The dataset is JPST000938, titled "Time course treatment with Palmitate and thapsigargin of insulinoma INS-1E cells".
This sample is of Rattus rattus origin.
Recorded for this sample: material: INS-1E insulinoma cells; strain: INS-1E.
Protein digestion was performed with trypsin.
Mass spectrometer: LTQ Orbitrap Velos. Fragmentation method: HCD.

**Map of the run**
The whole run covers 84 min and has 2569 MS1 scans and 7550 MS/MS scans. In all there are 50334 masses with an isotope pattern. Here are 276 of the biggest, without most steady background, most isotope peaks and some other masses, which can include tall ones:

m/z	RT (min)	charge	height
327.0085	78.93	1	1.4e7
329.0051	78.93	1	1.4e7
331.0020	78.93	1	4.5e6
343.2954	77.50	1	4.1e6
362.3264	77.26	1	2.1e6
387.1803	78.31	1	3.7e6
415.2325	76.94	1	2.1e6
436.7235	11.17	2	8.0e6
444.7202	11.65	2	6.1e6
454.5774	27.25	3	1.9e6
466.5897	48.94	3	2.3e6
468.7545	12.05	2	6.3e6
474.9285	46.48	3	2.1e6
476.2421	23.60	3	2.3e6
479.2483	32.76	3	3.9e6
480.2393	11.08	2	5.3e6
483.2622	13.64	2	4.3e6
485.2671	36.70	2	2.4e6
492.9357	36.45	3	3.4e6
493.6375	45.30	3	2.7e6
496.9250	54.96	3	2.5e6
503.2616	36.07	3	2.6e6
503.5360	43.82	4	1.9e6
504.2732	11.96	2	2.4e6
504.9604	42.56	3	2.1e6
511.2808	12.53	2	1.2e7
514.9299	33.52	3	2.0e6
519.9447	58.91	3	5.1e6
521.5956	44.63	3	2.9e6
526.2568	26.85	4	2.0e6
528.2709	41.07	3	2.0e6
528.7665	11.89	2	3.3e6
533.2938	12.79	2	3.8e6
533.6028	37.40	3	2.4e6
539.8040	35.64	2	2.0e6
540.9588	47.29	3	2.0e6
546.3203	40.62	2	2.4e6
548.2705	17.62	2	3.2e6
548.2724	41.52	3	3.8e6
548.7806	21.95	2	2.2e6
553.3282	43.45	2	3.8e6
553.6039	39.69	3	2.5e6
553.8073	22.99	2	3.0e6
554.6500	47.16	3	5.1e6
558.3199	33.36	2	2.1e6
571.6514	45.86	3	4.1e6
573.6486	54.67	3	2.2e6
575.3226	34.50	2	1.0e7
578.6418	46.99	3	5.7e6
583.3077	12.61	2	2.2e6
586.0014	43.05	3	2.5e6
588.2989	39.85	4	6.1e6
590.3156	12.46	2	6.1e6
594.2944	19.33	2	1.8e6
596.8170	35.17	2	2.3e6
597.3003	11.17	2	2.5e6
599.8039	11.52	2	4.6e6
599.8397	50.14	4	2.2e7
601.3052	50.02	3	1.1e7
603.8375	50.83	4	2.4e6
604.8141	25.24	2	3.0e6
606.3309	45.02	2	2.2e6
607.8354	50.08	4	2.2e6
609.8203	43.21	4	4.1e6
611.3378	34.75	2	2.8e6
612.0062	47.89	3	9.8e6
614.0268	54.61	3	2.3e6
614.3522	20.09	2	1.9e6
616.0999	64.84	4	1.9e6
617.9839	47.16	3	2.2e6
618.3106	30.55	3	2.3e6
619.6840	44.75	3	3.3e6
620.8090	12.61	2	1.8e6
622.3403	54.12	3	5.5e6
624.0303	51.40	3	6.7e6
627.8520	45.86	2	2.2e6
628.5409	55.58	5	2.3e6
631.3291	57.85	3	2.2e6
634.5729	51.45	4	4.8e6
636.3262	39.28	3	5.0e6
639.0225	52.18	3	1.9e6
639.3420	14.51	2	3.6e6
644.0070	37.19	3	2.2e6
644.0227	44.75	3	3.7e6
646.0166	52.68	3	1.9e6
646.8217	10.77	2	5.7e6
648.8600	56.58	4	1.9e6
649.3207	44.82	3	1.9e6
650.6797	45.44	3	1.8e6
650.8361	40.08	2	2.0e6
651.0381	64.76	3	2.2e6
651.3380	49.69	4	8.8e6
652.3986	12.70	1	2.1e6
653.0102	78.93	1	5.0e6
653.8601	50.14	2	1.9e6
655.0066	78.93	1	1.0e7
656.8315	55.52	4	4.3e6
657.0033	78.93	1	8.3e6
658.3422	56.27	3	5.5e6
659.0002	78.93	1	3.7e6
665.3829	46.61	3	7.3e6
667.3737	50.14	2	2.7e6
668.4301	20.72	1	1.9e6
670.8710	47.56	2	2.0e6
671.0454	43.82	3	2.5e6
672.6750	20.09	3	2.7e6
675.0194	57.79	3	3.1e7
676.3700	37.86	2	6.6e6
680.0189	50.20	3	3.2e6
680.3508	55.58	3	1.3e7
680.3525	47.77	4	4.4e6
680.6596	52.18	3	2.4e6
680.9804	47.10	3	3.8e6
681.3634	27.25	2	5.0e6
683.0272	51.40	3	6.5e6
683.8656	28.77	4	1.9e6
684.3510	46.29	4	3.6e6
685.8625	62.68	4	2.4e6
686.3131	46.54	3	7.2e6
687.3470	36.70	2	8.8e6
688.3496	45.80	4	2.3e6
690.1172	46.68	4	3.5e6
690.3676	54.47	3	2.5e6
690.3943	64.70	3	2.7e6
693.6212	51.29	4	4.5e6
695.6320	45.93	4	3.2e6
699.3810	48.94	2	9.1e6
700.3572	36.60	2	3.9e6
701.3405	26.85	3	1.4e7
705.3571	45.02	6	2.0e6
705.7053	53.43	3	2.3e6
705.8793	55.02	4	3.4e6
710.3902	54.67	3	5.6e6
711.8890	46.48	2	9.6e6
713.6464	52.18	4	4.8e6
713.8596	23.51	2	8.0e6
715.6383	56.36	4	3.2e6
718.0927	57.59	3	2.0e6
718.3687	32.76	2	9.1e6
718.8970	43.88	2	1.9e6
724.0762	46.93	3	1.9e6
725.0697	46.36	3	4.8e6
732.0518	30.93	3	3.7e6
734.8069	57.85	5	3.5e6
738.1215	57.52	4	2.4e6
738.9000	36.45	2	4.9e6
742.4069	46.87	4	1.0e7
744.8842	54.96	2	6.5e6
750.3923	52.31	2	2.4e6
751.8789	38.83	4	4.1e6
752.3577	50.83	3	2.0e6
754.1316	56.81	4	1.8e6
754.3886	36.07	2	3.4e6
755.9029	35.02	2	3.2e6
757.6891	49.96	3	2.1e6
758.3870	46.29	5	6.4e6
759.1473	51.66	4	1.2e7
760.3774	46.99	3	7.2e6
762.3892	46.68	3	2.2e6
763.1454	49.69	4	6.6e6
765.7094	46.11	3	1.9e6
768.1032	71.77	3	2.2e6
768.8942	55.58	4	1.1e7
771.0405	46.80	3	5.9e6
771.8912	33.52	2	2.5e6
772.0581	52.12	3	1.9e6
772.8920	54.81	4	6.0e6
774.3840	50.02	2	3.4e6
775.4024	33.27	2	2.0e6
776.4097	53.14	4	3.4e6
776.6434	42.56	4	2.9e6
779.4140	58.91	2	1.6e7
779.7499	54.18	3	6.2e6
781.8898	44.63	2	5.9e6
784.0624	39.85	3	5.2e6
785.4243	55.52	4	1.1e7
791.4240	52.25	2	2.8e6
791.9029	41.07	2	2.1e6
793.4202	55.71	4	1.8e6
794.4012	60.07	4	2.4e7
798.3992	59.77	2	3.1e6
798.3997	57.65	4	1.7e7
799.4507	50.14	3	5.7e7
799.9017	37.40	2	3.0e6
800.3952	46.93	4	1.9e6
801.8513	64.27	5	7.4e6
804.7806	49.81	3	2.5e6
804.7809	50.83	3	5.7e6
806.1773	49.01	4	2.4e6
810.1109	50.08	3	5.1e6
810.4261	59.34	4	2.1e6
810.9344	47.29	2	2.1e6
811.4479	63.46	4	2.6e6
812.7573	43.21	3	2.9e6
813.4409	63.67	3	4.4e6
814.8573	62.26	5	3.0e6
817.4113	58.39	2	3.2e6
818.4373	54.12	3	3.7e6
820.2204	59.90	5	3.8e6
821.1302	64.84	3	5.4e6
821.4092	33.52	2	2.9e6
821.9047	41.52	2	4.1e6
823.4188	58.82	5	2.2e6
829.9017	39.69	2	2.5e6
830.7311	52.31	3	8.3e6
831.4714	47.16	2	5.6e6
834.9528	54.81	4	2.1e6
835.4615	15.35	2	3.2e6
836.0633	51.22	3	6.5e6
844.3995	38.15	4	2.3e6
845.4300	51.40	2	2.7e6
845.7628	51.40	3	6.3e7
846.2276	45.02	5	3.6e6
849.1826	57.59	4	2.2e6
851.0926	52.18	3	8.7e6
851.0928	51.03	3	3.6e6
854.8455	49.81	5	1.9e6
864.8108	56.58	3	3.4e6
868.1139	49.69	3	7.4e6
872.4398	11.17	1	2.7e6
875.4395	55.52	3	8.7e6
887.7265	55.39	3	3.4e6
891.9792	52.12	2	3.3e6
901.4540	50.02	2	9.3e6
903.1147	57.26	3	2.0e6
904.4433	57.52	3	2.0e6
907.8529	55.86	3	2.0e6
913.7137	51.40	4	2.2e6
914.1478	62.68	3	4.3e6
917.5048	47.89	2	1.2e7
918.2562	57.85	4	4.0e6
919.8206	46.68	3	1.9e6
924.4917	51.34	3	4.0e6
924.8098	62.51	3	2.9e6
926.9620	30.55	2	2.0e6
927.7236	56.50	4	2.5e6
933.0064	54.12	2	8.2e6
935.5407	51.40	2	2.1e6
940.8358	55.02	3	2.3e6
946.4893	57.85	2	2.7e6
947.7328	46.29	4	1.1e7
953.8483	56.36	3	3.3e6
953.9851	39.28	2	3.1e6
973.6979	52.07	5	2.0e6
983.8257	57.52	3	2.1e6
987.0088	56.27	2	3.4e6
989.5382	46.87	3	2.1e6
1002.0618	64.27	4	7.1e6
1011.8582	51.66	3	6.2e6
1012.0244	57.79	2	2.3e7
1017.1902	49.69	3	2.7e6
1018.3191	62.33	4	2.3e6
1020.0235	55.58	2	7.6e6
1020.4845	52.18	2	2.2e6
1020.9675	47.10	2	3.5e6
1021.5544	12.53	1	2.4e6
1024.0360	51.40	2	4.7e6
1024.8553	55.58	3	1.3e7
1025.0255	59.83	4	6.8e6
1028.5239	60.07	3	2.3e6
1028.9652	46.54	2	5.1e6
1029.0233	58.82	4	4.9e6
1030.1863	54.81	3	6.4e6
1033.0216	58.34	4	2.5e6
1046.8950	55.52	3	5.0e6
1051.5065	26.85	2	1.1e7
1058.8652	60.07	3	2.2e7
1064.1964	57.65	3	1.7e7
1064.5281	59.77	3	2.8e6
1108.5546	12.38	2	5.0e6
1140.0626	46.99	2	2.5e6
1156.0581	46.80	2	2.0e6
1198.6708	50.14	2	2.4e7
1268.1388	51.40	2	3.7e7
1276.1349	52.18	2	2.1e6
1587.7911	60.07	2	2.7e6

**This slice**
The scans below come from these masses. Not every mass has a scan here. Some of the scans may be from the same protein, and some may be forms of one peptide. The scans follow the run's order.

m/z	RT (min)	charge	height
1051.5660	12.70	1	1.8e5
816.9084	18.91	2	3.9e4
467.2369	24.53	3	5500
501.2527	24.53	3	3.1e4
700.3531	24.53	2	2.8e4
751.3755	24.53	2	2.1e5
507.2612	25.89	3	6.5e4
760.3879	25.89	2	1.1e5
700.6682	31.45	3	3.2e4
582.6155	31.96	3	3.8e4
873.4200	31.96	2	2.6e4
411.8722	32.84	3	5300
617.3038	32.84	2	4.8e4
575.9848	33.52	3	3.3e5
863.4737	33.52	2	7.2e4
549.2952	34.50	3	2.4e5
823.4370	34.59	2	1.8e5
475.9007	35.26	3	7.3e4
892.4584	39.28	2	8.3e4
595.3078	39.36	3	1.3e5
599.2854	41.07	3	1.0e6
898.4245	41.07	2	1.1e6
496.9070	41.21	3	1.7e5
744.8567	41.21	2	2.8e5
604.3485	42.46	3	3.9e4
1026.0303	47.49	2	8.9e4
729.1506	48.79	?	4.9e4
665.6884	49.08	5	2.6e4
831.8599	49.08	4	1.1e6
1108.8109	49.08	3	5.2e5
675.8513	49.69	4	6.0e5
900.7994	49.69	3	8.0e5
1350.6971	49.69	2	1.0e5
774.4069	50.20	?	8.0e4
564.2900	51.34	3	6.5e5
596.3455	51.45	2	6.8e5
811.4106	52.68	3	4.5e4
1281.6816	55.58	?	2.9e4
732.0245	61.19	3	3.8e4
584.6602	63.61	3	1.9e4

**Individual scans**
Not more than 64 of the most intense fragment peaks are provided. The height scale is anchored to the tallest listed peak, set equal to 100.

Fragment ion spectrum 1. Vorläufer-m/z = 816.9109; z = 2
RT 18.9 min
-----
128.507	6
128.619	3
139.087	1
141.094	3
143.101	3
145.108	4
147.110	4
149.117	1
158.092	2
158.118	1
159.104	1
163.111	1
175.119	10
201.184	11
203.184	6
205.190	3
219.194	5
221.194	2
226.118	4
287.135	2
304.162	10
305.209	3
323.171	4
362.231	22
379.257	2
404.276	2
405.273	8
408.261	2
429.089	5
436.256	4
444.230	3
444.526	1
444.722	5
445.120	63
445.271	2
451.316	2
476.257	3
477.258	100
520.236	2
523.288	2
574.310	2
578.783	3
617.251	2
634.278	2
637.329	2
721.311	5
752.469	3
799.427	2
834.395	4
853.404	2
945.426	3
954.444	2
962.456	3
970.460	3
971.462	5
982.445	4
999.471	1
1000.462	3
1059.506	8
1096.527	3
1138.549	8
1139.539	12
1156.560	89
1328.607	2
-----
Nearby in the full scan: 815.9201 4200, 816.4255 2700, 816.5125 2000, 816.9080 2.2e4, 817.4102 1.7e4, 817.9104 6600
Peak assignments: 477.258 b2, 1156.560 y10, 362.231 b1, 1139.539 y10-17, 304.162 y2, 175.119 y1, 1138.549 y10-18, 1059.506 y9, 721.311 y6, 323.171 int. PPQ, 834.395 y7, 436.256 int. PPQL, 226.118 int. PQ, 578.783 y10^2, 962.456 y8, 945.426 y8-17, 305.209 whole tag, 799.427 b5, 520.236 y4, 574.310 b3, 617.251 y5-17, 637.329 int. PPQLSN, 523.288 int. PPQLS, 634.278 y5, 158.092 y1-17, 287.135 y2-17
Candidate peptides:
1. (itraq8)-GDPPQLSNSEER [99%]
Source protein: mitogen-activated protein kinase kinase (Map2k4, A0ABK0L269, Rattus norvegicus)

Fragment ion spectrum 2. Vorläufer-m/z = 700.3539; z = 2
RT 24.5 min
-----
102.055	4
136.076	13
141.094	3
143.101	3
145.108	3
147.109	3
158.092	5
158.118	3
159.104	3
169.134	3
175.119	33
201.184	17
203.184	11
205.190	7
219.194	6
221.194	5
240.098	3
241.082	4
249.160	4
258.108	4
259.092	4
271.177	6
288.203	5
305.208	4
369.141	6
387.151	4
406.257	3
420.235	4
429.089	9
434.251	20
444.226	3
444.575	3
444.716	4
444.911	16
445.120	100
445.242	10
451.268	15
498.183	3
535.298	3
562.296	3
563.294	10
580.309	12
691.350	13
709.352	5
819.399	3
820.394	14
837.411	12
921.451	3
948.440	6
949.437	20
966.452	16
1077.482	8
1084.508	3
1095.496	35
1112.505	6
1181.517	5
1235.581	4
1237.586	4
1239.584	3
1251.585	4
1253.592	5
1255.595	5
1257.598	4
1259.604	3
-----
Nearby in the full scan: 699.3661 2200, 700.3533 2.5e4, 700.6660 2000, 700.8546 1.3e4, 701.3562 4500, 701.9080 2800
Peak assignments: 175.119 y1, 949.437 b5, 434.251 b1, 966.452 y7, 451.268 y3, 820.394 b4, 136.076 immonium Y, 691.350 b3, 580.309 y4, 837.411 y6, 563.294 b2, 1112.505 b6, 271.177 y2-17, 948.440 y7-18, 369.141 int. EQE-18, 709.352 y5, 288.203 y2, 158.092 y1-17, 305.208 whole tag, 387.151 int. EQE, 102.055 immonium E, 258.108 int. EQ, 241.082 int. EE-18, 259.092 int. EE, 1084.508 a6, 921.451 a5, 535.298 a2, 819.399 y6-18, 406.257 a1, 240.098 int. EQ-18, 562.296 y4-18
Candidate peptides:
1. (itraq8)-EEQEEYIR [99%]
Source protein: Unconventional myosin-Ib (Myo1b, Q05096, Rattus norvegicus)

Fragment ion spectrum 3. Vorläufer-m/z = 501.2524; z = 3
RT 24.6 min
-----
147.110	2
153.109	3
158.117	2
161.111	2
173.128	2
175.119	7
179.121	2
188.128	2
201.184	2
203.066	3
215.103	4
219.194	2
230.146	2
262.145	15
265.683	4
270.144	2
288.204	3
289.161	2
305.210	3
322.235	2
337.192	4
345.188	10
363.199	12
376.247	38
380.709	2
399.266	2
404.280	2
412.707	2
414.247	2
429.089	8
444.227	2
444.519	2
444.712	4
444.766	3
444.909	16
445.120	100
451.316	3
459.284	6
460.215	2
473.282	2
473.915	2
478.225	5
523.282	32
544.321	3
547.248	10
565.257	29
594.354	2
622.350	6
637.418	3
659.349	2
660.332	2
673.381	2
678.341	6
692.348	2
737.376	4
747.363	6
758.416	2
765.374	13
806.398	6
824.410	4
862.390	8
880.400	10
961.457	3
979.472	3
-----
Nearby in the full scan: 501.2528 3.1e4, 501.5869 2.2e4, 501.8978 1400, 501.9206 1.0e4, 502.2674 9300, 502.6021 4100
Peak assignments: 376.247 b1, 523.282 b2, 565.257 y5, 765.374 y7, 363.199 y3, 547.248 y5-18, 345.188 y3-18, 880.400 y8, 862.390 y8-18, 175.119 y1, 459.284 b2-64, 678.341 y6, 622.350 b3, 806.398 b5-18, 747.363 y7-18, 478.225 y4, 824.410 b5, 737.376 b4, 215.103 int. VD, 979.472 y9, 961.457 y9-18, 305.210 whole tag, 203.066 int. DS, 673.381 b4-64, 460.215 y4-18, 660.332 y6-18, 594.354 a3
Candidate peptides:
1. (itraq8)-AM(ox)VDSLSDTSR [99%]
Source protein: Enhancer trap locus 4 (Etl4, A0A8I6GEH8, Rattus norvegicus)

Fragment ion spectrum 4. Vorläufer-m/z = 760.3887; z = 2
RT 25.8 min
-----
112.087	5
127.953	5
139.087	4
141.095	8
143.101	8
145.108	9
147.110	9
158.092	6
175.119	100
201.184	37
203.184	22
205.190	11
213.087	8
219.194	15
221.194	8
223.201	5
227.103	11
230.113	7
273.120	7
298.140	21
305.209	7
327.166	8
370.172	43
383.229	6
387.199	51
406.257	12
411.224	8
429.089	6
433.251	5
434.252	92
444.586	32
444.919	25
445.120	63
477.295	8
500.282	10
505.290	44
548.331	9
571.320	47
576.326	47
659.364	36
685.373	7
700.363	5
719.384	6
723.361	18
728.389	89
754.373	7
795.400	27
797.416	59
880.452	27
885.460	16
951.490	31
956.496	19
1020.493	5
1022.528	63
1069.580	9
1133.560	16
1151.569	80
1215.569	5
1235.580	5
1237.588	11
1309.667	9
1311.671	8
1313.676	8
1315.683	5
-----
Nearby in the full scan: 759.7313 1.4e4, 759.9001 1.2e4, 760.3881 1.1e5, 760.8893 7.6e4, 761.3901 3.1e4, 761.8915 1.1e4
Peak assignments: 175.119 y1, 434.252 b1, 728.389 prec-64^2, 1022.528 y10-64, 797.416 y7, 387.199 y3, 576.326 b3, 571.320 y5, 505.290 b2, 370.172 y3-17, 659.364 b4-64, 951.490 y9-64, 880.452 y8-64, 298.140 int. PEA, 956.496 b7-64, 723.361 b4, 885.460 b6-64, 1133.560 b8, 406.257 a1, 227.103 int. PE, 500.282 y4, 1069.580 b8-64, 548.331 a3, 213.087 int. PD, 477.295 a2, 411.224 int. PEAI, 273.120 y2-17, 305.209 whole tag, 158.092 y1-17, 1020.493 b7, 112.087 immonium R-17, 700.363 y6
Candidate peptides:
1. (itraq8)-EAAM(ox)PEAIPDR [99%]
Source protein: Erythrocyte membrane protein band 4.1-like 2 (Epb41l2, A0A0G2K162, Rattus norvegicus)

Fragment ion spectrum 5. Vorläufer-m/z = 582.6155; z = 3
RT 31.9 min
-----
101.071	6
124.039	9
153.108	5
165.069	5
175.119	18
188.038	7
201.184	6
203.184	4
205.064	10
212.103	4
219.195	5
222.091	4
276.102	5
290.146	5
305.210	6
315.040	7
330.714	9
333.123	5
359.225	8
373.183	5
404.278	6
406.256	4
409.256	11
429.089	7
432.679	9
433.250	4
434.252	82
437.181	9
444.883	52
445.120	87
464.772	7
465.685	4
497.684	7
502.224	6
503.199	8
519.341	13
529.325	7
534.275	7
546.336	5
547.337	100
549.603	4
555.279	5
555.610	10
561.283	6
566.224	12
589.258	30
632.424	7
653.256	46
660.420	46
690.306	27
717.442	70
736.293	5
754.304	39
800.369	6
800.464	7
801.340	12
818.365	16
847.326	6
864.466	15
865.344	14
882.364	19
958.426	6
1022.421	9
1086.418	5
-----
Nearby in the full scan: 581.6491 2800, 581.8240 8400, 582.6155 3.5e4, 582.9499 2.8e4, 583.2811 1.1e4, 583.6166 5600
Peak assignments: 547.337 b2, 434.252 b1, 717.442 b4, 660.420 b3, 653.256 y5, 754.304 y6, 589.258 y5-64, 690.306 y6-64, 882.364 y7, 175.119 y1, 818.365 y7-64, 865.344 y7-17, 519.341 a2, 566.224 y4, 205.064 int. GM(ox), 1022.421 y9-64, 437.181 y3, 432.679 y7-18^2, 529.325 b2-18, 632.424 a3, 502.224 y4-64, 561.283 prec-64^3, 305.210 whole tag, 101.071 immonium Q, 290.146 y2, 276.102 int. M(ox)Q, 736.293 y6-18, 373.183 y3-64, 1086.418 y9, 333.123 int. GM(ox)Q, 406.256 a1
Candidate peptides:
1. (itraq8)-EILGM(ox)QTSEM(ox)DR [99%]
Source protein: Enhancer trap locus 4 (Etl4, A0A8I6GEH8, Rattus norvegicus)

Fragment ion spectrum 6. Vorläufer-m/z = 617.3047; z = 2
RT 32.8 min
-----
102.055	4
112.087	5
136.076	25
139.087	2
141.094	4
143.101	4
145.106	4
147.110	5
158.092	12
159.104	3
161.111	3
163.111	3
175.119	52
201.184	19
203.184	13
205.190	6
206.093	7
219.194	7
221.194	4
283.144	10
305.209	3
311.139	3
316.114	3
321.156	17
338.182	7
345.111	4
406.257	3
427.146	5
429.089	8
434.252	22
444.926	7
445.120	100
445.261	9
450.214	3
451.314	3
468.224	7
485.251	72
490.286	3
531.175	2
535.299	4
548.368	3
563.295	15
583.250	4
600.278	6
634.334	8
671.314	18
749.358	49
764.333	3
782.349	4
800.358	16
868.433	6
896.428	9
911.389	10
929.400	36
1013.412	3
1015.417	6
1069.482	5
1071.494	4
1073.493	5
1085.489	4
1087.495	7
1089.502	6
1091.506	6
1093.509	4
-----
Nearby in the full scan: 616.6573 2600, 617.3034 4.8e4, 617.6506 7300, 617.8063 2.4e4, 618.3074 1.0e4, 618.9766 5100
Peak assignments: 485.251 y3, 175.119 y1, 749.358 b4, 136.076 immonium Y, 434.252 b1, 671.314 y5, 321.156 y2-17, 800.358 y6, 563.295 b2, 158.092 y1-17, 283.144 int. FY-28, 896.428 b5, 634.334 b3, 468.224 y3-17, 338.182 y2, 600.278 y4, 868.433 a5, 112.087 immonium R-17, 782.349 y6-18, 535.299 a2, 102.055 immonium E, 583.250 y4-17, 406.257 a1, 311.139 int. FY, 305.209 whole tag, 316.114 int. EAD
Candidate peptides:
1. (itraq8)-EEADFYR [99%]
Source protein: Chromodomain-helicase-DNA-binding protein 7 (Chd7, D3ZAP7, Rattus norvegicus)

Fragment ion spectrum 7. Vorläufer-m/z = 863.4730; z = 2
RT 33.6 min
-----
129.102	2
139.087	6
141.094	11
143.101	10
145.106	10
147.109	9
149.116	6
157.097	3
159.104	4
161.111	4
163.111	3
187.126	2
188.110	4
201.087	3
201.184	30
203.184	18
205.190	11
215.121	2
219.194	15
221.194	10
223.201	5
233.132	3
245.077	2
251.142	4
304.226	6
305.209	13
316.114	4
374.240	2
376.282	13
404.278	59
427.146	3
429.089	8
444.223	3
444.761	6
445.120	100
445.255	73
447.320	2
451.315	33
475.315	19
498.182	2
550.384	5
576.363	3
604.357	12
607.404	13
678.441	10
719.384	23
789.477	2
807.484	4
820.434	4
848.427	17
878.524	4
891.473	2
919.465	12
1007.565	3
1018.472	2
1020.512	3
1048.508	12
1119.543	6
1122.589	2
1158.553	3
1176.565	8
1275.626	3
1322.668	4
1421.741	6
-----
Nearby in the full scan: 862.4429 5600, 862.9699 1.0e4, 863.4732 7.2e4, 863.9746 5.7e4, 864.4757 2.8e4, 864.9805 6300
Peak assignments: 404.278 b1, 451.315 y1, 719.384 b4, 475.315 b2, 848.427 b5, 305.209 whole tag, 607.404 y3, 376.282 a1, 1048.508 b7, 919.465 b6, 604.357 b3, 678.441 y4, 1176.565 b9, 1119.543 b8, 550.384 y2, 820.434 a5, 1322.668 y10, 878.524 y6, 316.114 int. AED, 807.484 y5, 1007.565 y7, 1275.626 b10, 1020.512 a7, 576.363 a3, 1158.553 b9-18, 1122.589 y8, 447.320 a2, 891.473 a6, 789.477 y5-18
Candidate peptides:
1. (itraq8)-VAEDEAEAGVK(itraq8) [99%]
Source protein: Amino acid transporter heavy chain SLC3A2 (Slc3a2, Q794F9, Rattus norvegicus)

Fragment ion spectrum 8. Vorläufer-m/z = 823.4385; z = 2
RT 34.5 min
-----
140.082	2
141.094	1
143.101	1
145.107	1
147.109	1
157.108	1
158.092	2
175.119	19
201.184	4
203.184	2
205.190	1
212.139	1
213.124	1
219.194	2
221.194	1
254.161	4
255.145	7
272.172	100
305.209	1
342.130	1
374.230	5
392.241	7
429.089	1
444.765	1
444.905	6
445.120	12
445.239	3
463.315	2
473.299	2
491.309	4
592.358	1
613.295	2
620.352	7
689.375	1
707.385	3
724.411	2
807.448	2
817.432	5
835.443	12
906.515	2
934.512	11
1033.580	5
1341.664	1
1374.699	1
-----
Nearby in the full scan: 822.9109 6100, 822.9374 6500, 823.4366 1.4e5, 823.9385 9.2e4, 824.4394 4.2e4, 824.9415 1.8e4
Peak assignments: 272.172 y2, 175.119 y1, 835.443 b5, 934.512 b6, 620.352 b3, 255.145 y2-17, 392.241 b1, 1033.580 b7, 817.432 b5-18, 491.309 b2, 254.161 y2-18, 707.385 b4, 906.515 a6, 807.448 a5, 473.299 b2-18, 613.295 y5, 463.315 a2, 158.092 y1-17, 689.375 b4-18, 592.358 a3, 342.130 int. PED, 1374.699 b10, 305.209 whole tag, 157.108 y1-18
Candidate peptides:
1. (itraq8)-SVESQVVPEDPR [99%]
Source protein: Kinase D-interacting substrate of 220 kDa (Kidins220, Q9EQG6, Rattus norvegicus)

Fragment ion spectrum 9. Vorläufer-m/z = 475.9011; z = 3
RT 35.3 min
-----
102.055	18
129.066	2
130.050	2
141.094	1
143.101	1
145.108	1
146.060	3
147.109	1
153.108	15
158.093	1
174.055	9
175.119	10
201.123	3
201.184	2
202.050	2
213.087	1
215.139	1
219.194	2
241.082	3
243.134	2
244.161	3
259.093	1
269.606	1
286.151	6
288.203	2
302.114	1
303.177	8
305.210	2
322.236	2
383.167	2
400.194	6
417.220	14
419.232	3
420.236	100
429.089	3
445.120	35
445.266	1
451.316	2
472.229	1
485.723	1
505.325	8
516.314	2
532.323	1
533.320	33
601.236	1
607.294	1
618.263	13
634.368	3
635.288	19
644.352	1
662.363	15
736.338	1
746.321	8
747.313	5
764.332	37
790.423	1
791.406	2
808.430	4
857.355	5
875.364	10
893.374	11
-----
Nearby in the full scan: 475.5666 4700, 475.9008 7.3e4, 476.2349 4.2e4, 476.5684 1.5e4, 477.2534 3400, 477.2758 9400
Peak assignments: 420.236 b1, 764.332 y5, 533.320 b2, 635.288 y4, 102.055 immonium E, 662.363 b3, 417.220 y3, 618.263 y4-17, 893.374 y6, 875.364 y6-18, 175.119 y1, 303.177 y2, 746.321 y5-18, 505.325 a2, 286.151 y2-17, 400.194 y3-17, 747.313 y5-18 M+1, 241.082 int. EE-18, 634.368 a3, 243.134 int. LE, 791.406 b4, 305.210 whole tag, 215.139 int. LE-28, 158.093 y1-17, 644.352 b3-18, 259.093 int. EE
Candidate peptides:
1. (itraq8)-DLEEW(diox)NQR [90%]
Source protein: Clathrin light chain B (Cltb, P08082, Rattus norvegicus)

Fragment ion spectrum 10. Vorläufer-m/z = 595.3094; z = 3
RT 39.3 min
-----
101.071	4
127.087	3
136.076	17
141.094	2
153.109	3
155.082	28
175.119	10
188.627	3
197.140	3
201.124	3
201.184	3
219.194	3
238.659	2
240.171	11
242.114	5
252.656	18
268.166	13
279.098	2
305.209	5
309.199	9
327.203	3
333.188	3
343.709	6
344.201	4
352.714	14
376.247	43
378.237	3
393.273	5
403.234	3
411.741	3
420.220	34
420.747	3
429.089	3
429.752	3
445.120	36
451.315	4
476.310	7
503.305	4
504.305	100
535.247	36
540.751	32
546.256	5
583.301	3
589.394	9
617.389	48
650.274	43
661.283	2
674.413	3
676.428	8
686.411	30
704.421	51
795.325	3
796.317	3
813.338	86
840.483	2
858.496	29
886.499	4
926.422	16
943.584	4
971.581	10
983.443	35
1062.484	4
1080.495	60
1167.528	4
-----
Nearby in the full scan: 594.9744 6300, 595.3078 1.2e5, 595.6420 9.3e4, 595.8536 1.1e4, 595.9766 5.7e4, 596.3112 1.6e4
Peak assignments: 504.305 b2, 813.338 y7, 1080.495 y10, 704.421 b4, 617.389 b3, 376.247 b1, 650.274 y6, 535.247 y5, 983.443 y9, 420.220 y4, 540.751 y10^2, 686.411 b4-18, 858.496 b6, 155.082 int. PG, 136.076 immonium Y, 926.422 y8, 268.166 int. PGI, 175.119 y1, 971.581 b7, 589.394 a3, 676.428 a4, 476.310 a2, 305.209 whole tag, 242.114 int. SPG, 546.256 int. PGIYD, 101.071 immonium Q, 1167.528 y11, 943.584 a7, 1062.484 y10-18, 201.124 int. LS, 795.325 y7-18, 333.188 y3, 127.087 int. PG-28, 796.317 y7-17, 840.483 b6-18, 661.283 int. PGIYDD, 279.098 int. YD
Candidate peptides:
1. (itraq8)-AQLSPGIYDDSSAR [99%]
Source protein: Nuclear receptor co-repressor 1 (Ncor1, A0ABK0M011, Rattus norvegicus)

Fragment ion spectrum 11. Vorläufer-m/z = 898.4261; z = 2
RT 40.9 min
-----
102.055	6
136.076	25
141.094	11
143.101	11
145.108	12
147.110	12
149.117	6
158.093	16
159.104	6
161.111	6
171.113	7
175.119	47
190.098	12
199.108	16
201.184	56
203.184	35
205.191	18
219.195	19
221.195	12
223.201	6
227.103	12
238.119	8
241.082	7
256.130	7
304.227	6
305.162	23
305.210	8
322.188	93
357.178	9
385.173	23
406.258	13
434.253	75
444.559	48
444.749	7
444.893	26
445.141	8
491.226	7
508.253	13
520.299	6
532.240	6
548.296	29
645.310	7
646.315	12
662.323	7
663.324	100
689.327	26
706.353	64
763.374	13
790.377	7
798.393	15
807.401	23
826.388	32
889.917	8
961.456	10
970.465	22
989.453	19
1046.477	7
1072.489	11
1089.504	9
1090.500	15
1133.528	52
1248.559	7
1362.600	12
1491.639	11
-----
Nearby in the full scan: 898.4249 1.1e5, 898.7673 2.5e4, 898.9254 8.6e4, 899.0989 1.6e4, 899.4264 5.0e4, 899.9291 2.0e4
Peak assignments: 663.324 b3, 322.188 y2, 434.253 b1, 706.353 y6, 1133.528 y9, 175.119 y1, 826.388 b4, 548.296 b2, 689.327 y6-17, 136.076 immonium Y, 807.401 y7, 305.162 y2-17, 385.173 int. PTGE, 970.465 y8, 989.453 b5, 158.093 y1-17, 199.108 int. TP, 798.393 a4, 1090.500 b6, 406.258 a1, 508.253 y4, 1362.600 y11, 1072.489 b6-18, 961.456 a5, 357.178 int. TPTG, 889.917 prec-17^2, 305.210 whole tag, 238.119 int. PTG-18, 1248.559 y10, 790.377 y7-17, 645.310 b3-18, 171.113 int. TP-28, 256.130 int. PTG, 491.226 y4-17, 102.055 immonium E, 532.240 int. PTGEF, 520.299 a2
Candidate peptides:
1. (itraq8)-ENDYYTPTGEFR [99%]
Source protein: Dolichyl-diphosphooligosaccharide--protein glycosyltransferase subunit STT3A (Stt3a, A0A8I6AND0, Rattus norvegicus)

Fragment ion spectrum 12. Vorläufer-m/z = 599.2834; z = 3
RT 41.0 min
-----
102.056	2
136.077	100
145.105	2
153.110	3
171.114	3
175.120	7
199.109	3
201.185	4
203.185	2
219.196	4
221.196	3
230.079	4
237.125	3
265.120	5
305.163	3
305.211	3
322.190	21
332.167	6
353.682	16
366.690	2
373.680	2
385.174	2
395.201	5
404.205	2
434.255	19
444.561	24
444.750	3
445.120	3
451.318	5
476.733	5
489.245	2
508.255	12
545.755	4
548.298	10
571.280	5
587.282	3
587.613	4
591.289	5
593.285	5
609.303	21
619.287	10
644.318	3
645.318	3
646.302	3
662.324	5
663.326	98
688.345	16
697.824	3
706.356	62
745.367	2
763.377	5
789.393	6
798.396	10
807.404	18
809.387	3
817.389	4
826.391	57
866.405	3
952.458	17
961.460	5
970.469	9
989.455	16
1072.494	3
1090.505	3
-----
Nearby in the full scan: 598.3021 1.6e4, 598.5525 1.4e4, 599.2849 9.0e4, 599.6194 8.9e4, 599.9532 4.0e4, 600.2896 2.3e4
Same neutral mass as scan 11, in a different charge state and at about the same time. The peaks in common include that scan's b5, b6, y1, y2, y4, y6, y7 and y8.
Peak assignments: 136.077 immonium Y, 663.326 b3, 706.356 y6, 826.391 b4, 609.303 y5, 322.190 y2, 434.255 b1, 807.404 y7, 952.458 y8-18, 688.345 y6-18, 353.682 y6^2, 989.455 b5, 508.255 y4, 798.396 a4, 548.298 b2, 970.469 y8, 175.120 y1, 789.393 y7-18, 265.120 int. YT, 961.460 a5, 593.285 prec-18^3, 476.733 y8-18^2, 395.201 y7-18^2, 591.289 y5-18, 230.079 int. ND, 171.114 int. TP-28, 305.211 whole tag, 645.318 b3-18, 1090.505 b6, 199.109 int. TP, 1072.494 b6-18, 237.125 int. YT-28, 646.302 b3-17, 404.205 y7^2, 102.056 immonium E, 385.174 int. PTGE
Candidate peptides:
1. (itraq8)-ENDYYTPTGEFR [99%]
Source protein: Dolichyl-diphosphooligosaccharide--protein glycosyltransferase subunit STT3A (Stt3a, A0A8I6AND0, Rattus norvegicus)

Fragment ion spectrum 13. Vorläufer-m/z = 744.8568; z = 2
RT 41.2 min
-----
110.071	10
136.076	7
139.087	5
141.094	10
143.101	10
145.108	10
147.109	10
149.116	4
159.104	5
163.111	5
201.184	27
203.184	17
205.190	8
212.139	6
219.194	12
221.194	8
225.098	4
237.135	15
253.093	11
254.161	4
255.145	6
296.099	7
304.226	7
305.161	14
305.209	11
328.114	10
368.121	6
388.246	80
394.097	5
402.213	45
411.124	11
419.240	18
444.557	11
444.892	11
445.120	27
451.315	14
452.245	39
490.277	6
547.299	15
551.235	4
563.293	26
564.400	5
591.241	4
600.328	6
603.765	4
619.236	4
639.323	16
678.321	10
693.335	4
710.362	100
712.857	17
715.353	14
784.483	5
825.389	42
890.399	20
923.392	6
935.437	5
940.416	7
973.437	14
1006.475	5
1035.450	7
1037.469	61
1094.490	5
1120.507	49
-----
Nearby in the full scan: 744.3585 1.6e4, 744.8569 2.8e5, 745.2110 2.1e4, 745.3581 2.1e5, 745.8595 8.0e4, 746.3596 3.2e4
Peak assignments: 710.362 y6, 1037.469 y9, 402.213 y3-17, 825.389 y7, 452.245 b1, 419.240 y3, 712.857 prec-64^2, 547.299 y5, 305.161 y2-17, 715.353 b4-64, 305.209 whole tag, 328.114 int. PDD, 136.076 immonium Y, 940.416 y8, 600.328 b3-64, 490.277 y4, 923.392 y8-17, 935.437 b6-64, 1006.475 b7-64, 693.335 y6-17, 619.236 int. PDDYGA
Candidate peptides:
1. (itraq8)-M(ox)PDDYGAPRF [99%]
Source protein: rRNA-processing protein FCF1 homolog (Fcf1, F7F7L4, Rattus norvegicus)

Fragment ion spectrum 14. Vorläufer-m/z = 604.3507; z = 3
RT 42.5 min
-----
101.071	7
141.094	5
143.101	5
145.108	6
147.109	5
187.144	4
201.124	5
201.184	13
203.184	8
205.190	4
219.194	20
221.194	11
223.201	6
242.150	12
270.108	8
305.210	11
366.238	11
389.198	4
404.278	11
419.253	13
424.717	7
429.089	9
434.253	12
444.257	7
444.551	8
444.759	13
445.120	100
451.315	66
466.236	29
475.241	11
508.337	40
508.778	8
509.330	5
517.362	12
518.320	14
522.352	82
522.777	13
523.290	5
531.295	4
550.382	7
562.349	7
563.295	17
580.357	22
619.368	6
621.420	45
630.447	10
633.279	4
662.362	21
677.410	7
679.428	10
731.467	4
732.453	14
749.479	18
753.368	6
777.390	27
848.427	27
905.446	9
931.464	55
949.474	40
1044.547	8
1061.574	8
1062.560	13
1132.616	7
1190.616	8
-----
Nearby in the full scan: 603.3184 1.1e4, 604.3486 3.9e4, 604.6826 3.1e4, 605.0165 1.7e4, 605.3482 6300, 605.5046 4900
Peak assignments: 522.352 y2, 451.315 y1, 931.464 b6-18, 621.420 y3, 949.474 b6, 848.427 b5, 777.390 b4, 662.362 b3, 749.479 y4, 563.295 b2, 732.453 y4-17, 1062.560 b7, 242.150 int. LQ, 434.253 b1, 305.210 whole tag, 1190.616 b8, 1044.547 b7-18, 101.071 immonium Q, 731.467 y4-18
Candidate peptides:
1. (itraq8)-EEVDATLQVAK(itraq8) [99%]
Source protein: Sister chromatid cohesion protein DCC1 (Dscc1, A0ABK0LJZ0, Rattus norvegicus)

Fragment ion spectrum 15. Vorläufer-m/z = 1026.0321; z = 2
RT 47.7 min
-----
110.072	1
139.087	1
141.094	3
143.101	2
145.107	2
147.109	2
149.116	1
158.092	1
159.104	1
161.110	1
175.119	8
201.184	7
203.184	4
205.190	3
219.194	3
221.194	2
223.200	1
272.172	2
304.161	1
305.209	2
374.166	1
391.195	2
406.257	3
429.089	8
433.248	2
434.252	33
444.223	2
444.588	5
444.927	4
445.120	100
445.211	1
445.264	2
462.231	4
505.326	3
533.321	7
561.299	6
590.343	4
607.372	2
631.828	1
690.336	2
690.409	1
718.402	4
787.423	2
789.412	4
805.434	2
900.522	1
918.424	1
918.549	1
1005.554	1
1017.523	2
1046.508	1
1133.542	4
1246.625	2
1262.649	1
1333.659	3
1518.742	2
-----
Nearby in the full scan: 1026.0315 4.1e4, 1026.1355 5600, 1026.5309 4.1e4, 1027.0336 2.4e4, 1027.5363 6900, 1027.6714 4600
Peak assignments: 434.252 b1, 175.119 y1, 533.321 b2, 561.299 y5, 718.402 b4, 789.412 y7, 462.231 y4, 590.343 b3, 1133.542 y10, 406.257 a1, 1333.659 y12, 505.326 a2, 805.434 b5, 690.336 y6, 1518.742 y14, 391.195 y3, 305.209 whole tag, 787.423 b5-18, 444.223 y4-18, 1246.625 y11, 1017.523 prec-17^2, 158.092 y1-17, 1046.508 y9, 1262.649 b9, 1005.554 b7, 690.409 a4, 374.166 y3-17, 304.161 y2
Candidate peptides:
1. (itraq8)-EVGQSLSQEVEVASER [99%]
Source protein: Alanine--tRNA ligase, mitochondrial (Aars2, D3ZX08, Rattus norvegicus)

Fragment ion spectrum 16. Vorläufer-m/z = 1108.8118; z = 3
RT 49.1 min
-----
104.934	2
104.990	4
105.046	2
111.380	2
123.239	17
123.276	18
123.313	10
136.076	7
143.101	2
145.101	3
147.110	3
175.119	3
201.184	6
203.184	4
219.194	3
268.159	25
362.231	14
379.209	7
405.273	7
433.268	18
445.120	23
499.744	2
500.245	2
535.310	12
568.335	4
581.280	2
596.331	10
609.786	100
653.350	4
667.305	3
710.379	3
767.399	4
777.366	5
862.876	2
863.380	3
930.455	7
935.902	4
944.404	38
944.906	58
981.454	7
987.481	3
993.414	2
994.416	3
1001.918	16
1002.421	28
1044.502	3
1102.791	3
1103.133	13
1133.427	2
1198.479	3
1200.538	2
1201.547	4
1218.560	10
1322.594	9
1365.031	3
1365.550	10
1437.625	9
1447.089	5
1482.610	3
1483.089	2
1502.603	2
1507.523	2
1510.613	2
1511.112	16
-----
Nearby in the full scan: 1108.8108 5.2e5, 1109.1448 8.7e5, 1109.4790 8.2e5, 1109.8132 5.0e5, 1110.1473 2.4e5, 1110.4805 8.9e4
Peak assignments: 609.786 y11^2, 944.906 y17^2 M+1, 944.404 y17^2, 1002.421 y18^2 M+1, 268.159 y4^2, 433.268 b2, 1001.918 y18^2, 362.231 b1, 1103.133 prec-17^3, 535.310 y4, 1218.560 y11, 596.331 b3, 1322.594 b11, 1437.625 b12, 981.454 y9-17, 136.076 immonium Y, 930.455 b7, 405.273 a2, 379.209 y3, 777.366 y7-17, 653.350 b4, 1201.547 y11-17, 568.335 a3, 935.902 y17-17^2, 767.399 b6, 175.119 y1, 863.380 y16^2 M+1, 1102.791 prec-18^3, 667.305 y12^2, 1044.502 b9, 710.379 b5, 1365.031 y26^2, 987.481 b8, 500.245 y9^2 M+1, 499.744 y9^2, 1200.538 y11-18, 993.414 y18-17^2, 581.280 y10^2, 862.876 y16^2
Candidate peptides:
1. (itraq8)-GAYGGGYGGYDDYGGYNDGYGFGSDRFGR [99%]
Source protein: Heterogeneous nuclear ribonucleoprotein H2 (Hnrnph2, Q6AY09, Rattus norvegicus)

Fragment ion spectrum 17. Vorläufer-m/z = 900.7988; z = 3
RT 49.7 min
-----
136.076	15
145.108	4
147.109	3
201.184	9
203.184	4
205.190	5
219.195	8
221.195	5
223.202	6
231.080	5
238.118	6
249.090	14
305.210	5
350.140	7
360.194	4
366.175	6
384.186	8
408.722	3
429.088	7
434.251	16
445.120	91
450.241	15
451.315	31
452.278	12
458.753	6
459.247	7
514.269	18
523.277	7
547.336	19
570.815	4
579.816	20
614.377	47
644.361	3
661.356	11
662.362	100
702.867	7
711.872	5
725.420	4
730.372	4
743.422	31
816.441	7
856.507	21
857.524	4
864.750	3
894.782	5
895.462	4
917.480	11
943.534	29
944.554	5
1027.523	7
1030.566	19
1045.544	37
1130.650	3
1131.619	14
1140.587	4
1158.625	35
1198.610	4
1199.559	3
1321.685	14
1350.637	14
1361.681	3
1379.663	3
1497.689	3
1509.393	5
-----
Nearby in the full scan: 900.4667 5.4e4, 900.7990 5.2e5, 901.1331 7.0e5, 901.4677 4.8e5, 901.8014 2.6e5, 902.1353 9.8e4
Peak assignments: 662.362 b3, 614.377 y2, 1045.544 b7, 1158.625 b8, 743.422 y3, 451.315 y1, 943.534 y5, 856.507 y4, 1030.566 y6, 547.336 b2, 434.251 b1, 136.076 immonium Y, 1131.619 y7, 249.090 int. TM(ox), 1321.685 b9, 917.480 b6, 384.186 int. PGTQ, 1027.523 b7-18, 350.140 int. TM(ox)T, 816.441 b5, 305.210 whole tag, 231.080 int. TM(ox)-18, 894.782 prec-18^3, 857.524 y4 M+1, 1361.681 y9-18
Candidate peptides:
1. (itraq8)-EIDPGTQLYTM(ox)TSSLEYK(itraq8) [99%]
Source protein: CD166 antigen (Alcam, O35112, Rattus norvegicus)

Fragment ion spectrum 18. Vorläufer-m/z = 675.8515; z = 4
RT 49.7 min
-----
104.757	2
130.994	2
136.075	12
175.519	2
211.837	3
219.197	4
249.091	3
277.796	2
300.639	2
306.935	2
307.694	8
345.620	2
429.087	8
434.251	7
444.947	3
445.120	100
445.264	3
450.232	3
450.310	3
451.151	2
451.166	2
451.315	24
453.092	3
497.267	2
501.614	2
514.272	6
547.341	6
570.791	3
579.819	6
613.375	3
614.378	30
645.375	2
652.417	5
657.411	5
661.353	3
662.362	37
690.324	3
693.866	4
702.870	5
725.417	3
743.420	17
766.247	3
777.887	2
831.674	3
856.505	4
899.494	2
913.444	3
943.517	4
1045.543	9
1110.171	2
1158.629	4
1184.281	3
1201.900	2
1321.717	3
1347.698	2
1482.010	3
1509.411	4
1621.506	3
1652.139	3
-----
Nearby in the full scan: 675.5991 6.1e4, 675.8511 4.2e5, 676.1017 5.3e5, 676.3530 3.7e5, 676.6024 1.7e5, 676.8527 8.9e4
Same neutral mass as scan 17, in a different charge state and at about the same time. The peaks in common include that scan's b3, b7, b8, y1, y2, y3, y4 and y5.
Peak assignments: 662.362 b3, 614.378 y2, 451.315 y1, 743.420 y3, 136.075 immonium Y, 1045.543 b7, 307.694 y2^2, 434.251 b1, 547.341 b2, 856.505 y4, 1158.629 b8, 943.517 y5, 249.091 int. TM(ox), 725.417 y3-18, 497.267 int. PGTQL
Candidate peptides:
1. (itraq8)-EIDPGTQLYTM(ox)TSSLEYK(itraq8) [99%]
Source protein: CD166 antigen (Alcam, O35112, Rattus norvegicus)

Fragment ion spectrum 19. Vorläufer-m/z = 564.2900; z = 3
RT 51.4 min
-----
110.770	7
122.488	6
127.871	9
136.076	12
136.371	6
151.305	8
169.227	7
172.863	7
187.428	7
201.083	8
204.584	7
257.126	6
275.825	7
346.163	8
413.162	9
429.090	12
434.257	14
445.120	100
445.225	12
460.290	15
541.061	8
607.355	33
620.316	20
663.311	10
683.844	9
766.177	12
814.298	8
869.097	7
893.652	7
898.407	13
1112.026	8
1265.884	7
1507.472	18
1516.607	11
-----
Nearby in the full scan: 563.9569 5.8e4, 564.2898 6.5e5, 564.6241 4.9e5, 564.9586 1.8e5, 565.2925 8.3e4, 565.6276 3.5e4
Peak assignments: nothing assigned
Candidate peptides: unidentified

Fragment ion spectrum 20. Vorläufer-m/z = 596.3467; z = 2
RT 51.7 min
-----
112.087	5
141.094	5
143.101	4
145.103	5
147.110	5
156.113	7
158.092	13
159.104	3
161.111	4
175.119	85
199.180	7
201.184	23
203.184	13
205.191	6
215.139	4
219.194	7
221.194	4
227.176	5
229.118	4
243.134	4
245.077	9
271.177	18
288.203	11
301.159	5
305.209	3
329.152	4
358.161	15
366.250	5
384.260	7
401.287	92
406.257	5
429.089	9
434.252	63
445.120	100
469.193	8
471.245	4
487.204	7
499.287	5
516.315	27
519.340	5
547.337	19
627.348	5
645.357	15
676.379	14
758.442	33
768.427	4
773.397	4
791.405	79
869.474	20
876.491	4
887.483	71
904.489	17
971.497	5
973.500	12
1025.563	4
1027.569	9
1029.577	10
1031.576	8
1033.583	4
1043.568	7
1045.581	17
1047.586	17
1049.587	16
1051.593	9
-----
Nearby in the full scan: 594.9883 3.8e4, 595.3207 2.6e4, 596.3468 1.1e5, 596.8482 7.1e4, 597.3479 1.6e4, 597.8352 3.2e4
Peak assignments: 401.287 y3, 175.119 y1, 791.405 b4, 434.252 b1, 758.442 y6, 516.315 y4, 547.337 b2, 271.177 y2-17, 904.489 b5, 358.161 int. IED, 645.357 y5, 676.379 b3, 158.092 y1-17, 288.203 y2, 245.077 int. ED, 199.180 int. LL-28, 384.260 y3-17, 406.257 a1, 499.287 y4-17, 227.176 int. LL, 627.348 y5-18, 112.087 immonium R-17, 519.340 a2, 876.491 a5, 471.245 int. IEDL, 229.118 int. DL, 243.134 int. IE, 215.139 int. IE-28, 773.397 b4-18, 305.209 whole tag
Candidate peptides:
1. (itraq8)-EIEDLLR [85%]
2. (itraq8)-ELEDLLR [10%]
I/L variants: identical fragment masses.
Source protein: Chromodomain-helicase-DNA-binding protein 7 (Chd7, D3ZAP7, Rattus norvegicus) (or a close relative)

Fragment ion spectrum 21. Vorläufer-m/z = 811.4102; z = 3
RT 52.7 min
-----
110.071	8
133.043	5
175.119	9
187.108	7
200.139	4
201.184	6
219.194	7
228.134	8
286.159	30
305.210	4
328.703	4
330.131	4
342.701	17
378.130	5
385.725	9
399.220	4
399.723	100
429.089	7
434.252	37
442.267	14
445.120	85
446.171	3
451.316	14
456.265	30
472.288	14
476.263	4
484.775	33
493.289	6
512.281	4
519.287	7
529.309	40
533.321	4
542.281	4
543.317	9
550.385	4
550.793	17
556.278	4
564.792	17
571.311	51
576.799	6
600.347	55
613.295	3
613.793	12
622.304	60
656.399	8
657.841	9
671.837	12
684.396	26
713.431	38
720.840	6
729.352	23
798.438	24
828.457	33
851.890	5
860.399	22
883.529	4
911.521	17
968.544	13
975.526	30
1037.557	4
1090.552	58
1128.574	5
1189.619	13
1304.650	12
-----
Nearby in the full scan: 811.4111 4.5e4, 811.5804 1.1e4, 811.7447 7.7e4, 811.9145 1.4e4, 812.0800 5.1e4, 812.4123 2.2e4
Peak assignments: 399.723 b4^2, 622.304 b8^2, 1090.552 y10, 600.347 y6, 571.311 b2, 529.309 y5, 713.431 y7, 434.252 b1, 484.775 b6^2, 828.457 y8, 286.159 b2^2, 456.265 b5^2, 975.526 y9, 684.396 b3, 798.438 b4, 729.352 b10^2, 860.399 b12^2, 342.701 b3^2, 911.521 b5, 564.792 b7^2, 472.288 y4, 968.544 b6, 1189.619 y11, 1304.650 y12, 613.793 b8-17^2, 671.837 b9^2, 175.119 y1, 543.317 a2, 110.071 immonium H, 228.134 y4-17^2, 656.399 a3, 720.840 b10-17^2, 378.130 int. DFD, 133.043 immonium C(cam), 851.890 b12-17^2, 1128.574 b7, 476.263 b6-17^2, 330.131 int. DVD, 305.210 whole tag, 883.529 a5, 556.278 b7-17^2, 512.281 y5-17, 446.171 int. LGC(cam)D, 613.295 b8-18^2
Candidate peptides:
1. (itraq8)-EHINLGC(cam)DVDFDIAGPSIR [99%]
Source protein: Non-selective voltage-gated ion channel VDAC1 (Vdac1, Q9Z2L0, Rattus norvegicus)

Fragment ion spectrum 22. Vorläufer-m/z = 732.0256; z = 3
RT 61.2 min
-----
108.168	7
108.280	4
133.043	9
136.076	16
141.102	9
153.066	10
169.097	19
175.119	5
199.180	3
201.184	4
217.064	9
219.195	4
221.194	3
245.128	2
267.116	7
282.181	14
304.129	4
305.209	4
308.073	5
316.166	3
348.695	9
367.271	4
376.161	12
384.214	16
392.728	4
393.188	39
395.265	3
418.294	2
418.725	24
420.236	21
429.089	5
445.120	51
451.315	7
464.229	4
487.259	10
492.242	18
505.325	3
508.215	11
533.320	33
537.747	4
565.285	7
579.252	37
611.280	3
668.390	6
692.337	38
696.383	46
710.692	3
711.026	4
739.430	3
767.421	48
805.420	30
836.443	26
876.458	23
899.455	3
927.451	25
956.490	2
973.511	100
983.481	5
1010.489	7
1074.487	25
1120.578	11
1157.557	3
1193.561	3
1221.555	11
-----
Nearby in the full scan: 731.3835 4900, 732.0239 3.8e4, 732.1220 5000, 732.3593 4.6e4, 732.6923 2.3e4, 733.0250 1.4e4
Peak assignments: 1074.487 y9, 1010.489 y9-64, 175.119 y1, 537.747 y9^2, 305.209 whole tag
Candidate peptides:
1. (itraq8)-TEAPTWETHGNLM(ox)TER selected as M+1 [40%]
2. something else [60%]
Source protein: Nucleoporin NUP188 (Nup188, F1LRC6, Rattus norvegicus), if the peptide is right

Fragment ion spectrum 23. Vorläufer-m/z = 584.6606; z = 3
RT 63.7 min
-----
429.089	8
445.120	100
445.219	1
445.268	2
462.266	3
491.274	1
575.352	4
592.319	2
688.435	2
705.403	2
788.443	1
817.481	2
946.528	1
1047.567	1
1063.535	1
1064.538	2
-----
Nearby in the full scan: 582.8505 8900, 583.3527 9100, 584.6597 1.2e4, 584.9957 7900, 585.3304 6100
Peak assignments: 575.352 y5, 462.266 y4, 817.481 y7, 688.435 y6, 1064.538 b7, 592.319 b3, 705.403 b4, 491.274 b2, 946.528 y8, 788.443 b5-18, 1047.567 y9
Candidate peptides:
1. (itraq8)-ADTLTEEILSSIR [99%]
Source protein: Crystallin beta-gamma domain containing 3 (Crybg3, M0RDY6, Rattus norvegicus)

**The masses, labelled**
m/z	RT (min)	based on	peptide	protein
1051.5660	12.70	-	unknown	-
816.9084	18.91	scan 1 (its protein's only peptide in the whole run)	(itraq8)-GDPPQLSNSEER	Map2k4 (rests on one peptide)
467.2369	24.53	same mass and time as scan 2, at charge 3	(itraq8)-EEQEEYIR	Myo1b
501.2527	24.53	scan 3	(itraq8)-AM(ox)VDSLSDTSR	Etl4
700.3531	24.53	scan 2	(itraq8)-EEQEEYIR	Myo1b
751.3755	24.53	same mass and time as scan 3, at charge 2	(itraq8)-AM(ox)VDSLSDTSR	Etl4
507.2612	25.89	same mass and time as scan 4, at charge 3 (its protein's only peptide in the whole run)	(itraq8)-EAAM(ox)PEAIPDR	Epb41l2 (rests on one peptide)
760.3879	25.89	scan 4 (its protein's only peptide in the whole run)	(itraq8)-EAAM(ox)PEAIPDR	Epb41l2 (rests on one peptide)
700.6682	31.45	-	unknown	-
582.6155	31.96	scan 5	(itraq8)-EILGM(ox)QTSEM(ox)DR	Etl4
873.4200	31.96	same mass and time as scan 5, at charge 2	(itraq8)-EILGM(ox)QTSEM(ox)DR	Etl4
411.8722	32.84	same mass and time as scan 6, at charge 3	(itraq8)-EEADFYR	Chd7
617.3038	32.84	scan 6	(itraq8)-EEADFYR	Chd7
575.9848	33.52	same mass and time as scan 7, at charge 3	(itraq8)-VAEDEAEAGVK(itraq8)	Slc3a2
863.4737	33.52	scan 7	(itraq8)-VAEDEAEAGVK(itraq8)	Slc3a2
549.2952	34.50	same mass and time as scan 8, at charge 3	(itraq8)-SVESQVVPEDPR	Kidins220
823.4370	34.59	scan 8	(itraq8)-SVESQVVPEDPR	Kidins220
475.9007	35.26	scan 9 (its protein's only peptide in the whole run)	(itraq8)-DLEEW(diox)NQR	Cltb (rests on one peptide)
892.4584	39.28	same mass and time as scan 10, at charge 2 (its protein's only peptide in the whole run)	(itraq8)-AQLSPGIYDDSSAR	Ncor1 (rests on one peptide)
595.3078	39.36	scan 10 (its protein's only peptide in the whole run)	(itraq8)-AQLSPGIYDDSSAR	Ncor1 (rests on one peptide)
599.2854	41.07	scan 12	(itraq8)-ENDYYTPTGEFR	Stt3a
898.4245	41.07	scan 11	(itraq8)-ENDYYTPTGEFR	Stt3a
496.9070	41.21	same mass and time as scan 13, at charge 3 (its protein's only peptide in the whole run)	(itraq8)-M(ox)PDDYGAPRF	Fcf1 (rests on one peptide)
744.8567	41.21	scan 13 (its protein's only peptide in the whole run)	(itraq8)-M(ox)PDDYGAPRF	Fcf1 (rests on one peptide)
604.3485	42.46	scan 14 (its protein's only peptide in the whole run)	(itraq8)-EEVDATLQVAK(itraq8)	Dscc1 (rests on one peptide)
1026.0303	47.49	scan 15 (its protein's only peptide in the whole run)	(itraq8)-EVGQSLSQEVEVASER	Aars2 (rests on one peptide)
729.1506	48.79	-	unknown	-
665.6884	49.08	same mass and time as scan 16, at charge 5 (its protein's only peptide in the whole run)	(itraq8)-GAYGGGYGGYDDYGGYNDGYGFGSDRFGR	Hnrnph2 (rests on one peptide)
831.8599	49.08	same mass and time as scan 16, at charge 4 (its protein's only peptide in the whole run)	(itraq8)-GAYGGGYGGYDDYGGYNDGYGFGSDRFGR	Hnrnph2 (rests on one peptide)
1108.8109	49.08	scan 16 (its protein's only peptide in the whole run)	(itraq8)-GAYGGGYGGYDDYGGYNDGYGFGSDRFGR	Hnrnph2 (rests on one peptide)
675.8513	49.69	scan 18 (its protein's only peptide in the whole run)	(itraq8)-EIDPGTQLYTM(ox)TSSLEYK(itraq8)	Alcam (rests on one peptide)
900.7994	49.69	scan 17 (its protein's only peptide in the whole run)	(itraq8)-EIDPGTQLYTM(ox)TSSLEYK(itraq8)	Alcam (rests on one peptide)
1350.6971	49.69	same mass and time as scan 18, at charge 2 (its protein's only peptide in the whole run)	(itraq8)-EIDPGTQLYTM(ox)TSSLEYK(itraq8)	Alcam (rests on one peptide)
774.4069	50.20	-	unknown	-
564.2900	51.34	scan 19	unknown	-
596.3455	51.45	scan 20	(itraq8)-EIEDLLR	Chd7 (or a close relative)
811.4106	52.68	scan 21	(itraq8)-EHINLGC(cam)DVDFDIAGPSIR	Vdac1
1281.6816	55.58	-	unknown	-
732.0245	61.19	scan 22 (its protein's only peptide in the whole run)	(itraq8)-TEAPTWETHGNLM(ox)TER selected as M+1 (only a guess)	Nup188, if the peptide is right (rests on one peptide)
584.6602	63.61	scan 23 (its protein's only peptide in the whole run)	(itraq8)-ADTLTEEILSSIR	Crybg3 (rests on one peptide)

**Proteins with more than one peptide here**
- Scans 3 and 5: 2 peptides of Enhancer trap locus 4 (Etl4, A0A8I6GEH8, Rattus norvegicus). These scans cover residues 129-140 and 1274-1284 of its 1992 residues.
- Scans 6 and 20: 2 peptides of Chromodomain-helicase-DNA-binding protein 7 (Chd7, D3ZAP7, Rattus norvegicus). These scans cover residues 1448-1454 and 1959-1965 of its 2985 residues. 1 of the peptides could also come from a close relative.